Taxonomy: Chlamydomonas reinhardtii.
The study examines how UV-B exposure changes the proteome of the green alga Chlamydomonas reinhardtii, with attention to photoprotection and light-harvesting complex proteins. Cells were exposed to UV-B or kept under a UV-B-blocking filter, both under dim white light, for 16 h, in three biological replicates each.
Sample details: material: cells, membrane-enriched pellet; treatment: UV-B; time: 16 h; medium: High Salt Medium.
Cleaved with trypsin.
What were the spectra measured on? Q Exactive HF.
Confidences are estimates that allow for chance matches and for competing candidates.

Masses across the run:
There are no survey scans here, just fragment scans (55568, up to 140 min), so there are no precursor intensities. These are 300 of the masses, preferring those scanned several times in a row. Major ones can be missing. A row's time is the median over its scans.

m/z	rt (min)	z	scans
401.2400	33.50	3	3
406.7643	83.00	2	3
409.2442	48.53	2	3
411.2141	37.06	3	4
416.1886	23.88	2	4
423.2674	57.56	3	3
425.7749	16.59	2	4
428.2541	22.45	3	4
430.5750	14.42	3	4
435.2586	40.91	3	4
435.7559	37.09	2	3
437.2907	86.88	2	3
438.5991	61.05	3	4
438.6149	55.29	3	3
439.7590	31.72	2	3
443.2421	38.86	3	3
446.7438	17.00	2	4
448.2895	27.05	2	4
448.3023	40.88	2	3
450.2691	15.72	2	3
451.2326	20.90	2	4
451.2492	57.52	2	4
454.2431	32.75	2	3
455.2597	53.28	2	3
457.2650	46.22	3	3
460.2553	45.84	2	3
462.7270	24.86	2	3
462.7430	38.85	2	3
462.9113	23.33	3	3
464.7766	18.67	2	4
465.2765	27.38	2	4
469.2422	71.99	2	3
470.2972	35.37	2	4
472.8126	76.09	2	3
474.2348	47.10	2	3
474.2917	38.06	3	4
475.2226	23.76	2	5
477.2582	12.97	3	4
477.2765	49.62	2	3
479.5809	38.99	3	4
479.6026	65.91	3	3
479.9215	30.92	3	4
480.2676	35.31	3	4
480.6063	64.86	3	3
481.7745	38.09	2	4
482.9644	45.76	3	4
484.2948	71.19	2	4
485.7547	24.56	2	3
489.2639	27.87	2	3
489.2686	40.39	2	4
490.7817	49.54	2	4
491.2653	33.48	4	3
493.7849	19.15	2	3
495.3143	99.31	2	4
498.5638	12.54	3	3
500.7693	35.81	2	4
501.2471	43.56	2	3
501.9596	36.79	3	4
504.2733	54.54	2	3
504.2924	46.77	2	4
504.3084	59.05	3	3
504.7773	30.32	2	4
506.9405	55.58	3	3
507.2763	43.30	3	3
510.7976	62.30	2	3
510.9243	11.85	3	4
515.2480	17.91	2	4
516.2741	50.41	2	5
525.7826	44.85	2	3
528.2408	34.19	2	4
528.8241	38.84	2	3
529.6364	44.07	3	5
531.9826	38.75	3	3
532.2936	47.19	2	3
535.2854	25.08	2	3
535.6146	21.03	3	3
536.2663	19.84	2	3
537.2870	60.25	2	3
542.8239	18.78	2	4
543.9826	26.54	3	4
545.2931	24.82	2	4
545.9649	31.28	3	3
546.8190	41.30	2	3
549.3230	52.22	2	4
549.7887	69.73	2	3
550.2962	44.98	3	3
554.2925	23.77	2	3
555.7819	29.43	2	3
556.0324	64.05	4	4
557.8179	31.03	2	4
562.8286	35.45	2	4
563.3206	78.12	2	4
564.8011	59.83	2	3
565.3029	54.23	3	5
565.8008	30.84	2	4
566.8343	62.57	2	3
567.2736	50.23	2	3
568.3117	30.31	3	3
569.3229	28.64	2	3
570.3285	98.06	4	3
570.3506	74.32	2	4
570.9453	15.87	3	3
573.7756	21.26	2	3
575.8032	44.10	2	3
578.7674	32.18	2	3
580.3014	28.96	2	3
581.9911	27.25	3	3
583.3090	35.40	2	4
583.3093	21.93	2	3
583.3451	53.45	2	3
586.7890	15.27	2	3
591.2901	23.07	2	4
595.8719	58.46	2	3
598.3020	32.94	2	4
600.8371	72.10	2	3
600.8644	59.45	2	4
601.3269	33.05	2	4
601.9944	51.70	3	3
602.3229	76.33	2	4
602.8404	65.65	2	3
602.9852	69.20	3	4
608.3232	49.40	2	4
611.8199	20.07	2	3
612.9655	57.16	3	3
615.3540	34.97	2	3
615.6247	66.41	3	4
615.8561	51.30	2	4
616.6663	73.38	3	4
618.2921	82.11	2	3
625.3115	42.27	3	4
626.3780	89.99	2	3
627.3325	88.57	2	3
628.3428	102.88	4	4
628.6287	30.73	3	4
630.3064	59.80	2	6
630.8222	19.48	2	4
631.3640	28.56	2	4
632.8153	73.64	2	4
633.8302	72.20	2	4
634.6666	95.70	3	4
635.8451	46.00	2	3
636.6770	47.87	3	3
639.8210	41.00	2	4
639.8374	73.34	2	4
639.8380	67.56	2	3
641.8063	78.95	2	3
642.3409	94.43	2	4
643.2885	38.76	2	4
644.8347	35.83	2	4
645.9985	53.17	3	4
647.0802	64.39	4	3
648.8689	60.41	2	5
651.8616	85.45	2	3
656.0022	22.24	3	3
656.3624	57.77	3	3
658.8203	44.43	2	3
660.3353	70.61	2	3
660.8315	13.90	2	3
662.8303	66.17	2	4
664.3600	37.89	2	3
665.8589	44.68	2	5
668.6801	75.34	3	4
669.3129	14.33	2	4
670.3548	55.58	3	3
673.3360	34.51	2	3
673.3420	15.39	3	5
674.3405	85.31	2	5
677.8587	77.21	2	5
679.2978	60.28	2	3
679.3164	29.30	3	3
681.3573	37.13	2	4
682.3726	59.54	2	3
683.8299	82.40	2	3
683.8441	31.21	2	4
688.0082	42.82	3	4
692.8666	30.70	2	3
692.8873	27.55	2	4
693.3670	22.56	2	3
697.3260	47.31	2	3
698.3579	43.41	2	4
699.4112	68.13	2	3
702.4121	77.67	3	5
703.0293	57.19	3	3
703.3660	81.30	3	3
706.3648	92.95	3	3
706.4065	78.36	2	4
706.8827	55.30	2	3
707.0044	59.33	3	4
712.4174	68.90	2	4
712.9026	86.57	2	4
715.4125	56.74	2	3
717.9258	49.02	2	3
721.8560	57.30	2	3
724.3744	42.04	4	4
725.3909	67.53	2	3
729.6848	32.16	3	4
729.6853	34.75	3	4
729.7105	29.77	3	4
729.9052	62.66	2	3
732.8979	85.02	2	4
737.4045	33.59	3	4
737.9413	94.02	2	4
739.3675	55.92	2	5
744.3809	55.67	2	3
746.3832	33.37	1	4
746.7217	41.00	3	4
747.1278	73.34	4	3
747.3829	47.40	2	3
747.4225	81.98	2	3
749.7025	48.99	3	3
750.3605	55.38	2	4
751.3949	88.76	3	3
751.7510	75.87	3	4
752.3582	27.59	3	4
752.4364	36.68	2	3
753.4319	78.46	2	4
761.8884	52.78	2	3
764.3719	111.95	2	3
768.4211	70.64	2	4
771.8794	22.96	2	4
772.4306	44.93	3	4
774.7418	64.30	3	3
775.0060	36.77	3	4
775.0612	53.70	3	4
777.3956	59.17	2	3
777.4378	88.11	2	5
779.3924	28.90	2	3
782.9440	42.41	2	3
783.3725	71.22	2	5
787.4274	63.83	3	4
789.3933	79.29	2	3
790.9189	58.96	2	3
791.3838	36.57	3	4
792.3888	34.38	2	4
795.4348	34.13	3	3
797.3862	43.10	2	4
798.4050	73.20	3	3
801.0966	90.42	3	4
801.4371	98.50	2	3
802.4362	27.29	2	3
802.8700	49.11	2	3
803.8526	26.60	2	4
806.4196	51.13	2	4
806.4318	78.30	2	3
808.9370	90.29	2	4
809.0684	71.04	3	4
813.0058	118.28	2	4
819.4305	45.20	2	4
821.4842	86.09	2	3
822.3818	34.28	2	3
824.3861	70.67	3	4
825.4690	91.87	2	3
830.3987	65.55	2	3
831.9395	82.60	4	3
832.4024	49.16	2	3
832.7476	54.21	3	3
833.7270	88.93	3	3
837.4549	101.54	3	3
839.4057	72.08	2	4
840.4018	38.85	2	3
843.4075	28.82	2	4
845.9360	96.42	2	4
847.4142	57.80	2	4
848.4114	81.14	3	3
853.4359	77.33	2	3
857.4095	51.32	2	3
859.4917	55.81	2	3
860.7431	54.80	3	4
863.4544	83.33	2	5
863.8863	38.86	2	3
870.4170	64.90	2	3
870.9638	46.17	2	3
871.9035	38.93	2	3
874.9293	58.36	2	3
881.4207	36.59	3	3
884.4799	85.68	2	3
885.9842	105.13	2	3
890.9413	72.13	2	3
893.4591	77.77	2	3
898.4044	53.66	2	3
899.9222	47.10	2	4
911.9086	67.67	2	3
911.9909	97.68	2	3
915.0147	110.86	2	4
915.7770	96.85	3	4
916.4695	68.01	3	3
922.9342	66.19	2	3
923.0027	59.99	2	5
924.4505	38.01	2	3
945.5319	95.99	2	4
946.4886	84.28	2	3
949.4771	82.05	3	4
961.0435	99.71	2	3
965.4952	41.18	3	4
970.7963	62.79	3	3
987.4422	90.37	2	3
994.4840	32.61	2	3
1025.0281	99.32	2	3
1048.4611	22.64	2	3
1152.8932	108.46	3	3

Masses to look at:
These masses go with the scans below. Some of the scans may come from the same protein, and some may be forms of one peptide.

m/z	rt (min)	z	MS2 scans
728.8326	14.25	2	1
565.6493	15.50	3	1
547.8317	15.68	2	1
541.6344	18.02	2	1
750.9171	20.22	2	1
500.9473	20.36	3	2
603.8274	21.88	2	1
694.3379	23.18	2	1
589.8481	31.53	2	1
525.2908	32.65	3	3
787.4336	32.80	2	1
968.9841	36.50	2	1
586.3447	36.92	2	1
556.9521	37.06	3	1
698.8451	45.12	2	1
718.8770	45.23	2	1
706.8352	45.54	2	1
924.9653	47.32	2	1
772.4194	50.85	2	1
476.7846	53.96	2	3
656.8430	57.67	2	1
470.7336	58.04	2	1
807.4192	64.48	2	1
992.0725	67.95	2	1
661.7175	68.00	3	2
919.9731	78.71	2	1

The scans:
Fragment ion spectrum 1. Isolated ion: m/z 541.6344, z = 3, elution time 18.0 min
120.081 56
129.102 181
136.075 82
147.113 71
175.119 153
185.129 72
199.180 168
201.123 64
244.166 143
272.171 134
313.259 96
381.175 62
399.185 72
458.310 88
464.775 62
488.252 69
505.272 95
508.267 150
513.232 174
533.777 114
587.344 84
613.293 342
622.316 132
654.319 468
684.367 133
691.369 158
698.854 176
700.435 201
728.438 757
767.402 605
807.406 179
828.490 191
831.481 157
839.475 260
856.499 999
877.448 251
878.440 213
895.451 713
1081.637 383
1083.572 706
Proposed sequence: LINSD[-18.0106]EIQSAVRPAK [less likely]; alternatively LINS[-18.0106]DEIQSAVRPAK [less likely]; alternatively LINSDE[-18.0106]IQSAVRPAK [less likely]
Assignments (first sequence): y1 at 147.113 | y7 at 728.438 | y8 at 856.499 | y13^2+ at 698.854 | b6 at 654.319 | b7 at 767.402 | b8 at 895.451 | y1-H2O at 129.102 | y2-NH3 at 201.123 | y8-NH3 at 839.475 | b8-H2O at 877.448 | b8-NH3 at 878.440 | a2 at 199.180

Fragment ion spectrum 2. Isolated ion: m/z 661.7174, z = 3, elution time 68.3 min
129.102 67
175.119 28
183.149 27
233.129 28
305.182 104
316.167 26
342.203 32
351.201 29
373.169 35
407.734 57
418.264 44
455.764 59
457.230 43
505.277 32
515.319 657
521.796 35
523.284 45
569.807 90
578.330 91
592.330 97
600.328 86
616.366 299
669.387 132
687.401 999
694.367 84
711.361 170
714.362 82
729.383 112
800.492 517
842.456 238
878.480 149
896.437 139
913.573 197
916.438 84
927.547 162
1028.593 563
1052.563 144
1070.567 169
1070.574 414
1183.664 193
Proposed sequence: KVEDKEILDLLATPISAK [almost certain]
Assignments: y3 at 305.182 | y4 at 418.264 | y5 at 515.319 | y6 at 616.366 | y7 at 687.401 | y8 at 800.492 | y9 at 913.573 | y10 at 1028.593 | y16^2+ at 878.480 | b5 at 600.328 | b6 at 729.383 | b7 at 842.456 | b9 at 1070.574 | b10 at 1183.664 | b10^2+ at 592.330 | y1-H2O at 129.102 | y7-H2O at 669.387 | b6-H2O at 711.361 | b9-H2O at 1052.563 | int(ILD) at 342.203 | int(EDK) at 373.169

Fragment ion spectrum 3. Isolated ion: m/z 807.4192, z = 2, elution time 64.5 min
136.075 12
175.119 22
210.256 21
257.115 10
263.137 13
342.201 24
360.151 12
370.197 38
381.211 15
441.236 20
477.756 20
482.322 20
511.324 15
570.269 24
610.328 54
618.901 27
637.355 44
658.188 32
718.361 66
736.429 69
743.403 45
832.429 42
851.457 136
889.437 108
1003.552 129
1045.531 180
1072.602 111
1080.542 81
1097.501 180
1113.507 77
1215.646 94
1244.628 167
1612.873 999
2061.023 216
Proposed sequence: [+27.9949]-DLIAQGHDVTLFTR [highly likely]
Assignments: y1 at 175.119 | y5 at 637.355 | y6 at 736.429 | y7 at 851.457 | y9 at 1045.531 | y11 at 1244.628 | b2 at 257.115 | b3 at 370.197 | b4 at 441.236 | a3 at 342.201

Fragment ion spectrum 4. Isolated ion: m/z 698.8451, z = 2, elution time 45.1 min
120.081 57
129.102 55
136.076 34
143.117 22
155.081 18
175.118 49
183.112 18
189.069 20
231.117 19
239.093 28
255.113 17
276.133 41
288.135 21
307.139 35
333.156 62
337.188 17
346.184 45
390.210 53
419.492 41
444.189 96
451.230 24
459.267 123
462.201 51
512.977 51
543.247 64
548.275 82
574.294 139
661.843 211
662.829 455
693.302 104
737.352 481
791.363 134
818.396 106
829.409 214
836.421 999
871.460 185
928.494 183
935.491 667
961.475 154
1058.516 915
Proposed sequence: EGFQVVYDINGR [almost certain]
Assignments: y1 at 175.118 | y3 at 346.184 | y4 at 459.267 | y5 at 574.294 | y6 at 737.352 | y7 at 836.421 | y8 at 935.491 | b4 at 462.201 | b4-H2O at 444.189 | b5-H2O at 543.247 | int(FQ) at 276.133 | int(GFQ) at 333.156 | imm(F) at 120.081 | imm(Y) at 136.076

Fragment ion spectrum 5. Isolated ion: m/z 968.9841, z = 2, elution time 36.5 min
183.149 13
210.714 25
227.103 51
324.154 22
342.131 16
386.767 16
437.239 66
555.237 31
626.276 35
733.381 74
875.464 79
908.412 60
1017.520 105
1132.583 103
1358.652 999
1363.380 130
Proposed sequence: AAPEPIPEDAAAASAAAAASGK [about even]
Assignments: y9 at 733.381 | y11 at 875.464 | y13 at 1017.520 | y16 at 1358.652 | int(PE) at 227.103 | int(PEP) at 324.154 | int(PED) at 342.131 | int(PEPI) at 437.239 | int(PEDAAA) at 555.237

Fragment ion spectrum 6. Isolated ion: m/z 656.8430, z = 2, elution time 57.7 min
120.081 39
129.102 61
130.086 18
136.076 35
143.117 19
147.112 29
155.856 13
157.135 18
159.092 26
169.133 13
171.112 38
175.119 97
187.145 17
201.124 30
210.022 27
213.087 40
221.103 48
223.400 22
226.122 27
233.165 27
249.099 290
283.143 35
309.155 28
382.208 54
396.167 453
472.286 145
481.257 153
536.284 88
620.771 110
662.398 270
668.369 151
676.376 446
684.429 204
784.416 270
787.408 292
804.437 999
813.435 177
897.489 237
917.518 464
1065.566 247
Proposed sequence: [-17.0265]-QHFIQGFPSIR [almost certain]
Assignments: y1 at 175.119 | y4 at 472.286 | y6 at 676.376 | y7 at 804.437 | y8 at 917.518 | b2 at 249.099 | b3 at 396.167 | y7-NH3 at 787.408 | a2 at 221.103 | int(SI) at 201.124 | imm(F) at 120.081

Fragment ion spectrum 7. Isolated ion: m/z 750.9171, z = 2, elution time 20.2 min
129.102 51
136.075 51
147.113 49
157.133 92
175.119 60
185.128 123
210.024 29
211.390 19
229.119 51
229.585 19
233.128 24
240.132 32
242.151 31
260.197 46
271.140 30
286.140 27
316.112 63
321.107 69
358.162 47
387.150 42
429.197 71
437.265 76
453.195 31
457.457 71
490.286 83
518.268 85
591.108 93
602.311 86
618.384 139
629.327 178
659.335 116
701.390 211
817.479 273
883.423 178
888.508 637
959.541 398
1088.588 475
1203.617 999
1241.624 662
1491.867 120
Proposed sequence: ALLDEAAAQKTELK [almost certain]
Assignments: y1 at 147.113 | y2 at 260.197 | y4 at 490.286 | y5 at 618.384 | y7 at 817.479 | y8 at 888.508 | y9 at 959.541 | y10 at 1088.588 | y11 at 1203.617 | y11^2+ at 602.311 | b2 at 185.128 | b12 at 1241.624 | y1-H2O at 129.102 | a2 at 157.133 | int(LD) at 229.119 | int(AAQ) at 271.140 | int(DEA) at 316.112 | int(LDE) at 358.162 | int(DEAA) at 387.150 | int(LDEA) at 429.197

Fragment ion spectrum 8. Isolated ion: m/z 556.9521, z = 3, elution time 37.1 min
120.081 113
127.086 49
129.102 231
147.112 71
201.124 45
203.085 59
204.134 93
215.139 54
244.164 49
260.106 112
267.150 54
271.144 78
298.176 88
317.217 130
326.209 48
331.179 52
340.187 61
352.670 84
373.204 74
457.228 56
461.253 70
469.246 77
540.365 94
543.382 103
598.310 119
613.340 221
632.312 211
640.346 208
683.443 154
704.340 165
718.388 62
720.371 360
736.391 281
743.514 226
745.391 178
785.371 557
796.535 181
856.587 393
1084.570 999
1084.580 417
Proposed sequence: AMGVPEPELIHYNAK [highly likely]
Assignments: y1 at 147.112 | y5 at 632.312 | y6 at 745.391 | y6^2+ at 373.204 | y9 at 1084.580 | b2 at 203.085 | b3 at 260.106 | y1-H2O at 129.102 | y2-NH3 at 201.124 | y10-H2O^2+ at 598.310
Apparently also in the isolation window: KQLTVLLLGK [z=2] - y2 at 204.134 | y3 at 317.217 | y5 at 543.382 | b6 at 683.443 | y8 at 856.587

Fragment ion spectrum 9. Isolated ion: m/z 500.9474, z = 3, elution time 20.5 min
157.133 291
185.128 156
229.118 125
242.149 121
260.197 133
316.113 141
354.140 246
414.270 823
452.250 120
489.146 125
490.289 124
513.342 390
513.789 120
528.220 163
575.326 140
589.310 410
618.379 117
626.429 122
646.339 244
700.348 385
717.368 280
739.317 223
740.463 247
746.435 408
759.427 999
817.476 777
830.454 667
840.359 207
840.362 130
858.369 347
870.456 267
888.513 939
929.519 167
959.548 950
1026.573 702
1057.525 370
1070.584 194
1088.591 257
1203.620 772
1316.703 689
The same neutral mass as scan 7, in a different charge state and at about the same time. Shared peaks include scan 7's y2, y4, y5, y7, y8, y9, y10 and y11.
Proposed sequence: ALLDEAAAQKTELK [almost certain]
Assignments: y2 at 260.197 | y4 at 490.289 | y5 at 618.379 | y6 at 746.435 | y7 at 817.476 | y8 at 888.513 | y9 at 959.548 | y10 at 1088.591 | y11 at 1203.620 | y12 at 1316.703 | b2 at 185.128 | y10-H2O at 1070.584 | a2 at 157.133 | int(LD) at 229.118 | int(DEA) at 316.113

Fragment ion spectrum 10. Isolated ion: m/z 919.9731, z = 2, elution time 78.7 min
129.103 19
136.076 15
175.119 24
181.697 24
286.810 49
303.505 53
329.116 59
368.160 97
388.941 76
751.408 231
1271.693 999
Proposed sequence: none found

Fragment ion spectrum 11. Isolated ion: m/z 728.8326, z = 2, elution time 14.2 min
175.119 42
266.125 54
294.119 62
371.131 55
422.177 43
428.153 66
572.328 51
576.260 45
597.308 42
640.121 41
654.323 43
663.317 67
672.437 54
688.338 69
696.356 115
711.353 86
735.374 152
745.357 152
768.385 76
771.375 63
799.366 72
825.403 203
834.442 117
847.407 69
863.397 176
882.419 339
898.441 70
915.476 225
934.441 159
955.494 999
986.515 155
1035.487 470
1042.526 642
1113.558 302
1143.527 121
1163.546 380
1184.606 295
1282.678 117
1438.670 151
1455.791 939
Proposed sequence: [+27.9949]-AGHQTAAESWGTGR [less likely]
Assignments: y1 at 175.119 | y6 at 663.317 | y8 at 863.397 | y9 at 934.441 | y10 at 1035.487 | y11 at 1163.546 | b3 at 294.119 | b4 at 422.177 | b6-H2O at 576.260 | a3 at 266.125

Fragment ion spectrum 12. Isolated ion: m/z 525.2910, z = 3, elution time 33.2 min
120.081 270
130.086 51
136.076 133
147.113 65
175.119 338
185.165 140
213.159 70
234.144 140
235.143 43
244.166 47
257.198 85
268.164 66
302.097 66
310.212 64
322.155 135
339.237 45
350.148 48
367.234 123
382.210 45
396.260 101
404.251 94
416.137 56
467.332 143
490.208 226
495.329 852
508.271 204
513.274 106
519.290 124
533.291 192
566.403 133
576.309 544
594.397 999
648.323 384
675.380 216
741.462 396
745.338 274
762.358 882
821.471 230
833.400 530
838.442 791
Proposed sequence: KGPLVVFANDEGISK [almost certain]
Assignments: y1 at 147.113 | y2 at 234.144 | y4 at 404.251 | y5 at 533.291 | y6 at 648.323 | y7 at 762.358 | y8 at 833.400 | b4 at 396.260 | b5 at 495.329 | b6 at 594.397 | b7 at 741.462 | y1-NH3 at 130.086 | y7-NH3 at 745.338 | a5 at 467.332 | a6 at 566.403 | prec-H2O^3+ at 519.290 | int(LV-CO) at 185.165 | int(LV) at 213.159 | int(GPL) at 268.164 | int(DEG) at 302.097 | int(PLV) at 310.212 | int(GPLV) at 367.234 | int(NDEG) at 416.137 | imm(F) at 120.081

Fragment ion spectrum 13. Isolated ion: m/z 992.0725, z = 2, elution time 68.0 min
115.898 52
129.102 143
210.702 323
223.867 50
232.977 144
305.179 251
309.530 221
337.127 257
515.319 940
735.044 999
Proposed sequence: KVEDKEILDLLATPISAK [about even]
Assignments: y3 at 305.179 | y5 at 515.319 | y1-H2O at 129.102

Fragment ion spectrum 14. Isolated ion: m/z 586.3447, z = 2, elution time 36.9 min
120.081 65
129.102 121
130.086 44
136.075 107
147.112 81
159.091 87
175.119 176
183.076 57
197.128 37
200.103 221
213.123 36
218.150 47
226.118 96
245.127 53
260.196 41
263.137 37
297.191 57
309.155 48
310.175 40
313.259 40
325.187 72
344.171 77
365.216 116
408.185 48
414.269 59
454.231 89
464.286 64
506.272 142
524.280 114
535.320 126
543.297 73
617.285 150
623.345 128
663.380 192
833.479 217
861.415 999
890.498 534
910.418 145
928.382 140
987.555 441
Proposed sequence: LAPGAVQAVFAK [almost certain]
Assignments: y1 at 147.112 | y2 at 218.150 | y3 at 365.216 | y4 at 464.286 | y5 at 535.320 | y6 at 663.380 | y8 at 833.479 | y9 at 890.498 | y10 at 987.555 | y1-H2O at 129.102 | y1-NH3 at 130.086 | int(APG) at 226.118 | int(PGAV) at 325.187 | int(PGAVQA) at 524.280 | imm(F) at 120.081

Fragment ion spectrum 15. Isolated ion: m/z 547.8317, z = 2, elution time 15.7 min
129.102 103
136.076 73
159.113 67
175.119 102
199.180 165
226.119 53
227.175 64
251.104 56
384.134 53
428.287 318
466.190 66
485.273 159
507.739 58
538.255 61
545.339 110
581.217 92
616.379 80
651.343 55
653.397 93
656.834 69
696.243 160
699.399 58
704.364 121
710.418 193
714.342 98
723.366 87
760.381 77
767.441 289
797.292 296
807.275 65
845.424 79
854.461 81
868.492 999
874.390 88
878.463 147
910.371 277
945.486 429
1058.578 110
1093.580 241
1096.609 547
Proposed sequence: ILTGGPQPIAK [almost certain]
Assignments: y4 at 428.287 | y6 at 653.397 | y7 at 710.418 | y8 at 767.441 | y9 at 868.492 | b2 at 227.175 | y1-H2O at 129.102 | a2 at 199.180
Apparently also in the isolation window: SVLTDDC[+57.0215]MR [z=2] - y1 at 175.119 | y3 at 466.190 | y4 at 581.217 | y5 at 696.243 | y6 at 797.292 | y7 at 910.371

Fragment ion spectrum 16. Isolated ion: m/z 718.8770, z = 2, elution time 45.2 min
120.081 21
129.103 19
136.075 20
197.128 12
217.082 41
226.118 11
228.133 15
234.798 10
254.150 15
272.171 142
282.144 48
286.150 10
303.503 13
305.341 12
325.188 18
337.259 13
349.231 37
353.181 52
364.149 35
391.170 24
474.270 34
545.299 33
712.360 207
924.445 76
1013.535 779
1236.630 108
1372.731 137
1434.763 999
Proposed sequence: [-17.0265]-QAVAAPSAAAAAIEGR [highly likely]
Assignments: y4 at 474.270 | y5 at 545.299 | y11 at 1013.535 | b3 at 282.144 | b4 at 353.181 | a3 at 254.150 | a4 at 325.188

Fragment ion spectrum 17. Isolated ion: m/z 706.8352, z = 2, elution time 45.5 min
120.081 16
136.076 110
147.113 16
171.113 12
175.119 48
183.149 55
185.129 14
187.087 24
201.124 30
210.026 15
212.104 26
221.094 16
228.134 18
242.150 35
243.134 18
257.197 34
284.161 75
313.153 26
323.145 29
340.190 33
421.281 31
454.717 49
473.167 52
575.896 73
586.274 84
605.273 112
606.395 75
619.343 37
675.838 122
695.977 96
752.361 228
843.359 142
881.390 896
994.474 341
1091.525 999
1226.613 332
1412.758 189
Proposed sequence: ASYPIEFMNNAR [almost certain]
Assignments: y1 at 175.119 | y5 at 605.273 | y7 at 881.390 | y8 at 994.474 | y9 at 1091.525 | int(IE) at 243.134 | imm(F) at 120.081 | imm(Y) at 136.076

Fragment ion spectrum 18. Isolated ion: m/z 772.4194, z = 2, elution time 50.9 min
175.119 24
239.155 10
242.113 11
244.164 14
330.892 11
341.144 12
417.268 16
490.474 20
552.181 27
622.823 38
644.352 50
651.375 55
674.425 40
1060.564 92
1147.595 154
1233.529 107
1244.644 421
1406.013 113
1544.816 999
Proposed sequence: VSLPSAEADVLTVSR [highly likely]
Assignments: y1 at 175.119 | y6 at 674.425 | y10 at 1060.564 | y11 at 1147.595 | y12 at 1244.644 | y12^2+ at 622.823

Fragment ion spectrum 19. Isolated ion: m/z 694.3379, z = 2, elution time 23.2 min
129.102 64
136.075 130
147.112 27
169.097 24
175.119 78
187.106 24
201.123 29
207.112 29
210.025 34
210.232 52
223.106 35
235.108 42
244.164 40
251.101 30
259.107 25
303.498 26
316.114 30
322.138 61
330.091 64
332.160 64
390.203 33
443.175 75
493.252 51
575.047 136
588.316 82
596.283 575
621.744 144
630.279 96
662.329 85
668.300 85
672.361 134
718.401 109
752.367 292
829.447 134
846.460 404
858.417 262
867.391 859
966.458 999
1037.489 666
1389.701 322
Proposed sequence: VSYAVDTFNTNR picked at isotope +1 [almost certain]
Assignments: y1 at 175.119 | y3 at 390.203 | y6 at 752.367 | y7 at 867.391 | y8 at 966.458 | y9 at 1037.489 | b2 at 187.106 | b2-H2O at 169.097 | b3-H2O at 332.160 | int(YA-CO) at 207.112 | int(SY-CO) at 223.106 | int(YA) at 235.108 | int(SY) at 251.101 | int(SYA) at 322.138 | imm(Y) at 136.075

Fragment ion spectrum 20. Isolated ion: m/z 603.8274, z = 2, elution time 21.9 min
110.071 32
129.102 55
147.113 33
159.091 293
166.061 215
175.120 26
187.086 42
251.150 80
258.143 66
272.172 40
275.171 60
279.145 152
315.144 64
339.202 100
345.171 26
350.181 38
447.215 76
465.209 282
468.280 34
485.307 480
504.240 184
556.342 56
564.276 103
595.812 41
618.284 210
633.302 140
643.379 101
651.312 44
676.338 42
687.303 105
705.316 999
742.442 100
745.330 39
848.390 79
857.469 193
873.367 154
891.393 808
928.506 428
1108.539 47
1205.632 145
Proposed sequence: [+27.9949]-HIADVSAPLQK [highly likely]
Assignments: y1 at 147.113 | y2 at 275.171 | y4 at 485.307 | y5 at 556.342 | y6 at 643.379 | y7 at 742.442 | y8 at 857.469 | y9 at 928.506 | b1 at 166.061 | b2 at 279.145 | b3 at 350.181 | b4 at 465.209 | b5 at 564.276 | b6 at 651.312 | y1-H2O at 129.102 | y2-NH3 at 258.143 | y4-NH3 at 468.280 | b6-H2O at 633.302 | a2 at 251.150 | int(PLQ) at 339.202 | imm(H) at 110.071

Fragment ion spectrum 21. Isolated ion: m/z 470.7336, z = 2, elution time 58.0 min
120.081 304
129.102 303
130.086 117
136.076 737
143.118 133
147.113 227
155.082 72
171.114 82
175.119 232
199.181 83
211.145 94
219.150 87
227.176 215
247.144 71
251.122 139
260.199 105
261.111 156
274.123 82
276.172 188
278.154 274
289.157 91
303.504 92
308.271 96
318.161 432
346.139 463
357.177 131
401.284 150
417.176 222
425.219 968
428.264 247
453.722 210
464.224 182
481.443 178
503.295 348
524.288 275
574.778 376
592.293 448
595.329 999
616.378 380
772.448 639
Proposed sequence: [-17.0265]-QAYAVFMK [almost certain]
Assignments: y1 at 147.113 | y2 at 278.154 | y3 at 425.219 | y4 at 524.288 | y5 at 595.329 | b3 at 346.139 | b4 at 417.176 | y1-H2O at 129.102 | y1-NH3 at 130.086 | a2 at 155.082 | int(AV-CO) at 143.118 | int(AV) at 171.114 | int(VF-CO) at 219.150 | int(VF) at 247.144 | imm(F) at 120.081 | imm(Y) at 136.076

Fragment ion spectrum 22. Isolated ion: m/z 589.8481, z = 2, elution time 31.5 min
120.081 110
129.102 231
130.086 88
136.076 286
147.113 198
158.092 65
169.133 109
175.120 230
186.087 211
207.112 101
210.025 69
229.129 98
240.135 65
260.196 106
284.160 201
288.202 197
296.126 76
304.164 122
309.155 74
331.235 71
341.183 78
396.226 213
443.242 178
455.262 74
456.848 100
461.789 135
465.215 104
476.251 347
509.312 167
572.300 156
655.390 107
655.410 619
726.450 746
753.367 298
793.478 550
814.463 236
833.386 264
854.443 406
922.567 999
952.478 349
Proposed sequence: GAGAPVAPANLLK [almost certain]
Assignments: y1 at 147.113 | y2 at 260.196 | y6 at 655.410 | y7 at 726.450 | y9 at 922.567 | y9^2+ at 461.789 | b3 at 186.087 | y1-H2O at 129.102 | y1-NH3 at 130.086 | a3 at 158.092 | int(APA) at 240.135 | int(PANL) at 396.226

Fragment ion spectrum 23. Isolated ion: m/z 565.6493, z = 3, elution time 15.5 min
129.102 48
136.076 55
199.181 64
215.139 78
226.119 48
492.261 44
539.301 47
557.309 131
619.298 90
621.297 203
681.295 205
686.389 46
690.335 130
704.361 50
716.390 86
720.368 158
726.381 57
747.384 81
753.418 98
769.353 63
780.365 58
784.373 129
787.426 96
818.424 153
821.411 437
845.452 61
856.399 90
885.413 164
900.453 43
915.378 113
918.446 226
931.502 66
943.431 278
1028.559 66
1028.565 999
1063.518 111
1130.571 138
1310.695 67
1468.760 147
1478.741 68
Compared with scan 15, this peptide measures about 600.28 Da heavier. Shifted by that mass: that scan's y4 to 1028.565 (y9 here), y7 to 1310.695 (y12 here), y9 to 1468.760 (y14 here).
Proposed sequence: ILTGGPQPIAKEDVEK [highly likely]
Assignments: y5 at 619.298 | y6 at 747.384 | y7 at 818.424 | y8 at 931.502 | y9 at 1028.565 | y12 at 1310.695 | y14 at 1468.760 | y1-H2O at 129.102 | y14-NH3^2+ at 726.381 | a2 at 199.181

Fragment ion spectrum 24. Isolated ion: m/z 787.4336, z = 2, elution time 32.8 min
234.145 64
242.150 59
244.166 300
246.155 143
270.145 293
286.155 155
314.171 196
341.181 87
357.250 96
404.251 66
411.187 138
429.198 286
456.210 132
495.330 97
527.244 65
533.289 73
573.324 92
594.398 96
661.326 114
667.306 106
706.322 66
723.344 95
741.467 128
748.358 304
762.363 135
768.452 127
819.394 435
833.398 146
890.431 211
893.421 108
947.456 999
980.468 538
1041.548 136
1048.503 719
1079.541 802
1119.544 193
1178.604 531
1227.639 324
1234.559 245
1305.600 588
The same neutral mass as scan 12, at another charge and at about the same time. The peaks in common include scan 12's b5, b6, b7, y2, y4, y5, y7 and y8.
Proposed sequence: KGPLVVFANDEGISK [almost certain]
Assignments: y2 at 234.145 | y4 at 404.251 | y5 at 533.289 | y7 at 762.363 | y8 at 833.398 | y9 at 980.468 | y10 at 1079.541 | y11 at 1178.604 | b5 at 495.330 | b6 at 594.398 | b7 at 741.467 | b12 at 1227.639

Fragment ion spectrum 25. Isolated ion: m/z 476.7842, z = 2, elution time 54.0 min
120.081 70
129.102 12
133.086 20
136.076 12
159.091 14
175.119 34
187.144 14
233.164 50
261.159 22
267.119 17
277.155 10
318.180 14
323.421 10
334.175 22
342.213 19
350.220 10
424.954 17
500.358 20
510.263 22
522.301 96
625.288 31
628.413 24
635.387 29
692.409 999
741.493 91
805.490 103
Proposed sequence: FIGLYLAR [almost certain]
Assignments: y1 at 175.119 | y4 at 522.301 | y5 at 635.387 | y6 at 692.409 | y7 at 805.490 | b2 at 261.159 | b3 at 318.180 | y3-NH3 at 342.213 | a2 at 233.164 | int(LY) at 277.155 | int(GLY) at 334.175 | imm(F) at 120.081 | imm(Y) at 136.076

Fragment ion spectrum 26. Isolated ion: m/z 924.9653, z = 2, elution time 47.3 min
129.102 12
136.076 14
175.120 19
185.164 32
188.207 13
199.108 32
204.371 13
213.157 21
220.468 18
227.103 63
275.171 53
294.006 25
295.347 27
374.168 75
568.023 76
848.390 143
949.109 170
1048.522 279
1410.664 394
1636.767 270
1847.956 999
Proposed sequence: LVPEFSQSLEEESVAGK [highly likely]
Assignments: y3 at 275.171 | y8 at 848.390 | y10 at 1048.522 | y13 at 1410.664 | y15 at 1636.767 | b2 at 213.157 | y1-H2O at 129.102 | a2 at 185.164 | int(PE-CO) at 199.108 | int(PE) at 227.103 | int(PEF) at 374.168

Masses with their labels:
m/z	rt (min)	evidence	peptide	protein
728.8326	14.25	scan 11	[+27.9949]-AGHQTAAESWGTGR (only a guess)	Large ribosomal subunit protein uL4 C-terminal domain-containing protein (A8J0I0), if the peptide is right
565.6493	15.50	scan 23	ILTGGPQPIAKEDVEK	phosphoenolpyruvate carboxykinase (ATP) (A8J0N7)
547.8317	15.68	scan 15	ILTGGPQPIAK	phosphoenolpyruvate carboxykinase (ATP) (A8J0N7)
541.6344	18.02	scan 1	LINSD[-18.0106]EIQSAVRPAK (only a guess)	Large ribosomal subunit protein uL4 C-terminal domain-containing protein (A8J0I0), if the peptide is right
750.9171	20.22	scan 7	ALLDEAAAQKTELK	Peptidase M24 domain-containing protein (A8JAW4)
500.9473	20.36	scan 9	ALLDEAAAQKTELK	Peptidase M24 domain-containing protein (A8JAW4)
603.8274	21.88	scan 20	[+27.9949]-HIADVSAPLQK	Peptidase M24 domain-containing protein (A8JAW4)
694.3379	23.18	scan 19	VSYAVDTFNTNR picked at isotope +1	SnoaL-like domain-containing protein (A0A2K3E146)
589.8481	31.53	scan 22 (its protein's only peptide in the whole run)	GAGAPVAPANLLK	RRM domain-containing protein (A0A2K3D3A9) (rests on one peptide)
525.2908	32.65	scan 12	KGPLVVFANDEGISK	Large ribosomal subunit protein uL4 C-terminal domain-containing protein (A8J0I0)
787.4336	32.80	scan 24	KGPLVVFANDEGISK	Large ribosomal subunit protein uL4 C-terminal domain-containing protein (A8J0I0)
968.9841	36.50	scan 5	AAPEPIPEDAAAASAAAAASGK (uncertain)	SnoaL-like domain-containing protein (A0A2K3E146), if the peptide is right
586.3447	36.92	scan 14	LAPGAVQAVFAK	Alpha-2-macroglobulin domain-containing protein (A0A2K3CVV5)
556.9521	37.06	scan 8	AMGVPEPELIHYNAK	Rap38
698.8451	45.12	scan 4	EGFQVVYDINGR	Rap38
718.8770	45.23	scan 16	[-17.0265]-QAVAAPSAAAAAIEGR	galactinol--sucrose galactosyltransferase (A0A2K3CTW5)
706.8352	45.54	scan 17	ASYPIEFMNNAR	phosphoenolpyruvate carboxykinase (ATP) (A8J0N7)
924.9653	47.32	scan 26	LVPEFSQSLEEESVAGK	Coatomer subunit delta (A8I901)
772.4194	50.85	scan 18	VSLPSAEADVLTVSR	galactinol--sucrose galactosyltransferase (A0A2K3CTW5)
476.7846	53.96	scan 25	FIGLYLAR	Rap38
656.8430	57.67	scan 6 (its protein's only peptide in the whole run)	[-17.0265]-QHFIQGFPSIR	Thioredoxin domain-containing protein (A0A2K3E2I4) (rests on one peptide)
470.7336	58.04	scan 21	[-17.0265]-QAYAVFMK	Large ribosomal subunit protein uL4 C-terminal domain-containing protein (A8J0I0)
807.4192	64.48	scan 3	[+27.9949]-DLIAQGHDVTLFTR	Rap38
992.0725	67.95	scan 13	KVEDKEILDLLATPISAK (uncertain)	Peptidase M24 domain-containing protein (A8JAW4), if the peptide is right
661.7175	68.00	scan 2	KVEDKEILDLLATPISAK	Peptidase M24 domain-containing protein (A8JAW4)
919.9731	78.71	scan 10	not assigned	-

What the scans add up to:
- Scans 2, 7, 9 and 20: 3 peptides of Peptidase M24 domain-containing protein (CHLRE_13g604650v5, A8JAW4). These scans cover residues 159-169, 278-291 and 352-369 of its 387 residues. Scan 13 may belong here too.
- Scans 3, 4, 8 and 25: 4 peptides of 38 kDa ribosome-associated protein (Rap38, Q6Y682). These scans cover residues 69-90, 134-145 and 297-311 of its 401 residues.
- Scans 12, 21 and 24: 2 peptides of Large ribosomal subunit protein uL4 C-terminal domain-containing protein (CHLRE_09g397697v5, A8J0I0). These scans cover residues 50-57 and 205-219 of its 410 residues. Scans 1 and 11 may belong here too.
- Scans 15, 17 and 23: 3 peptides of phosphoenolpyruvate carboxykinase (ATP) (CHLRE_02g141400v5, A8J0N7). These scans cover residues 378-389 and 586-601 of its 610 residues.
- Scans 16 and 18: 2 peptides of galactinol--sucrose galactosyltransferase (CHLRE_16g666334v5, A0A2K3CTW5). These scans cover residues 92-107 and 1032-1046 of its 1184 residues.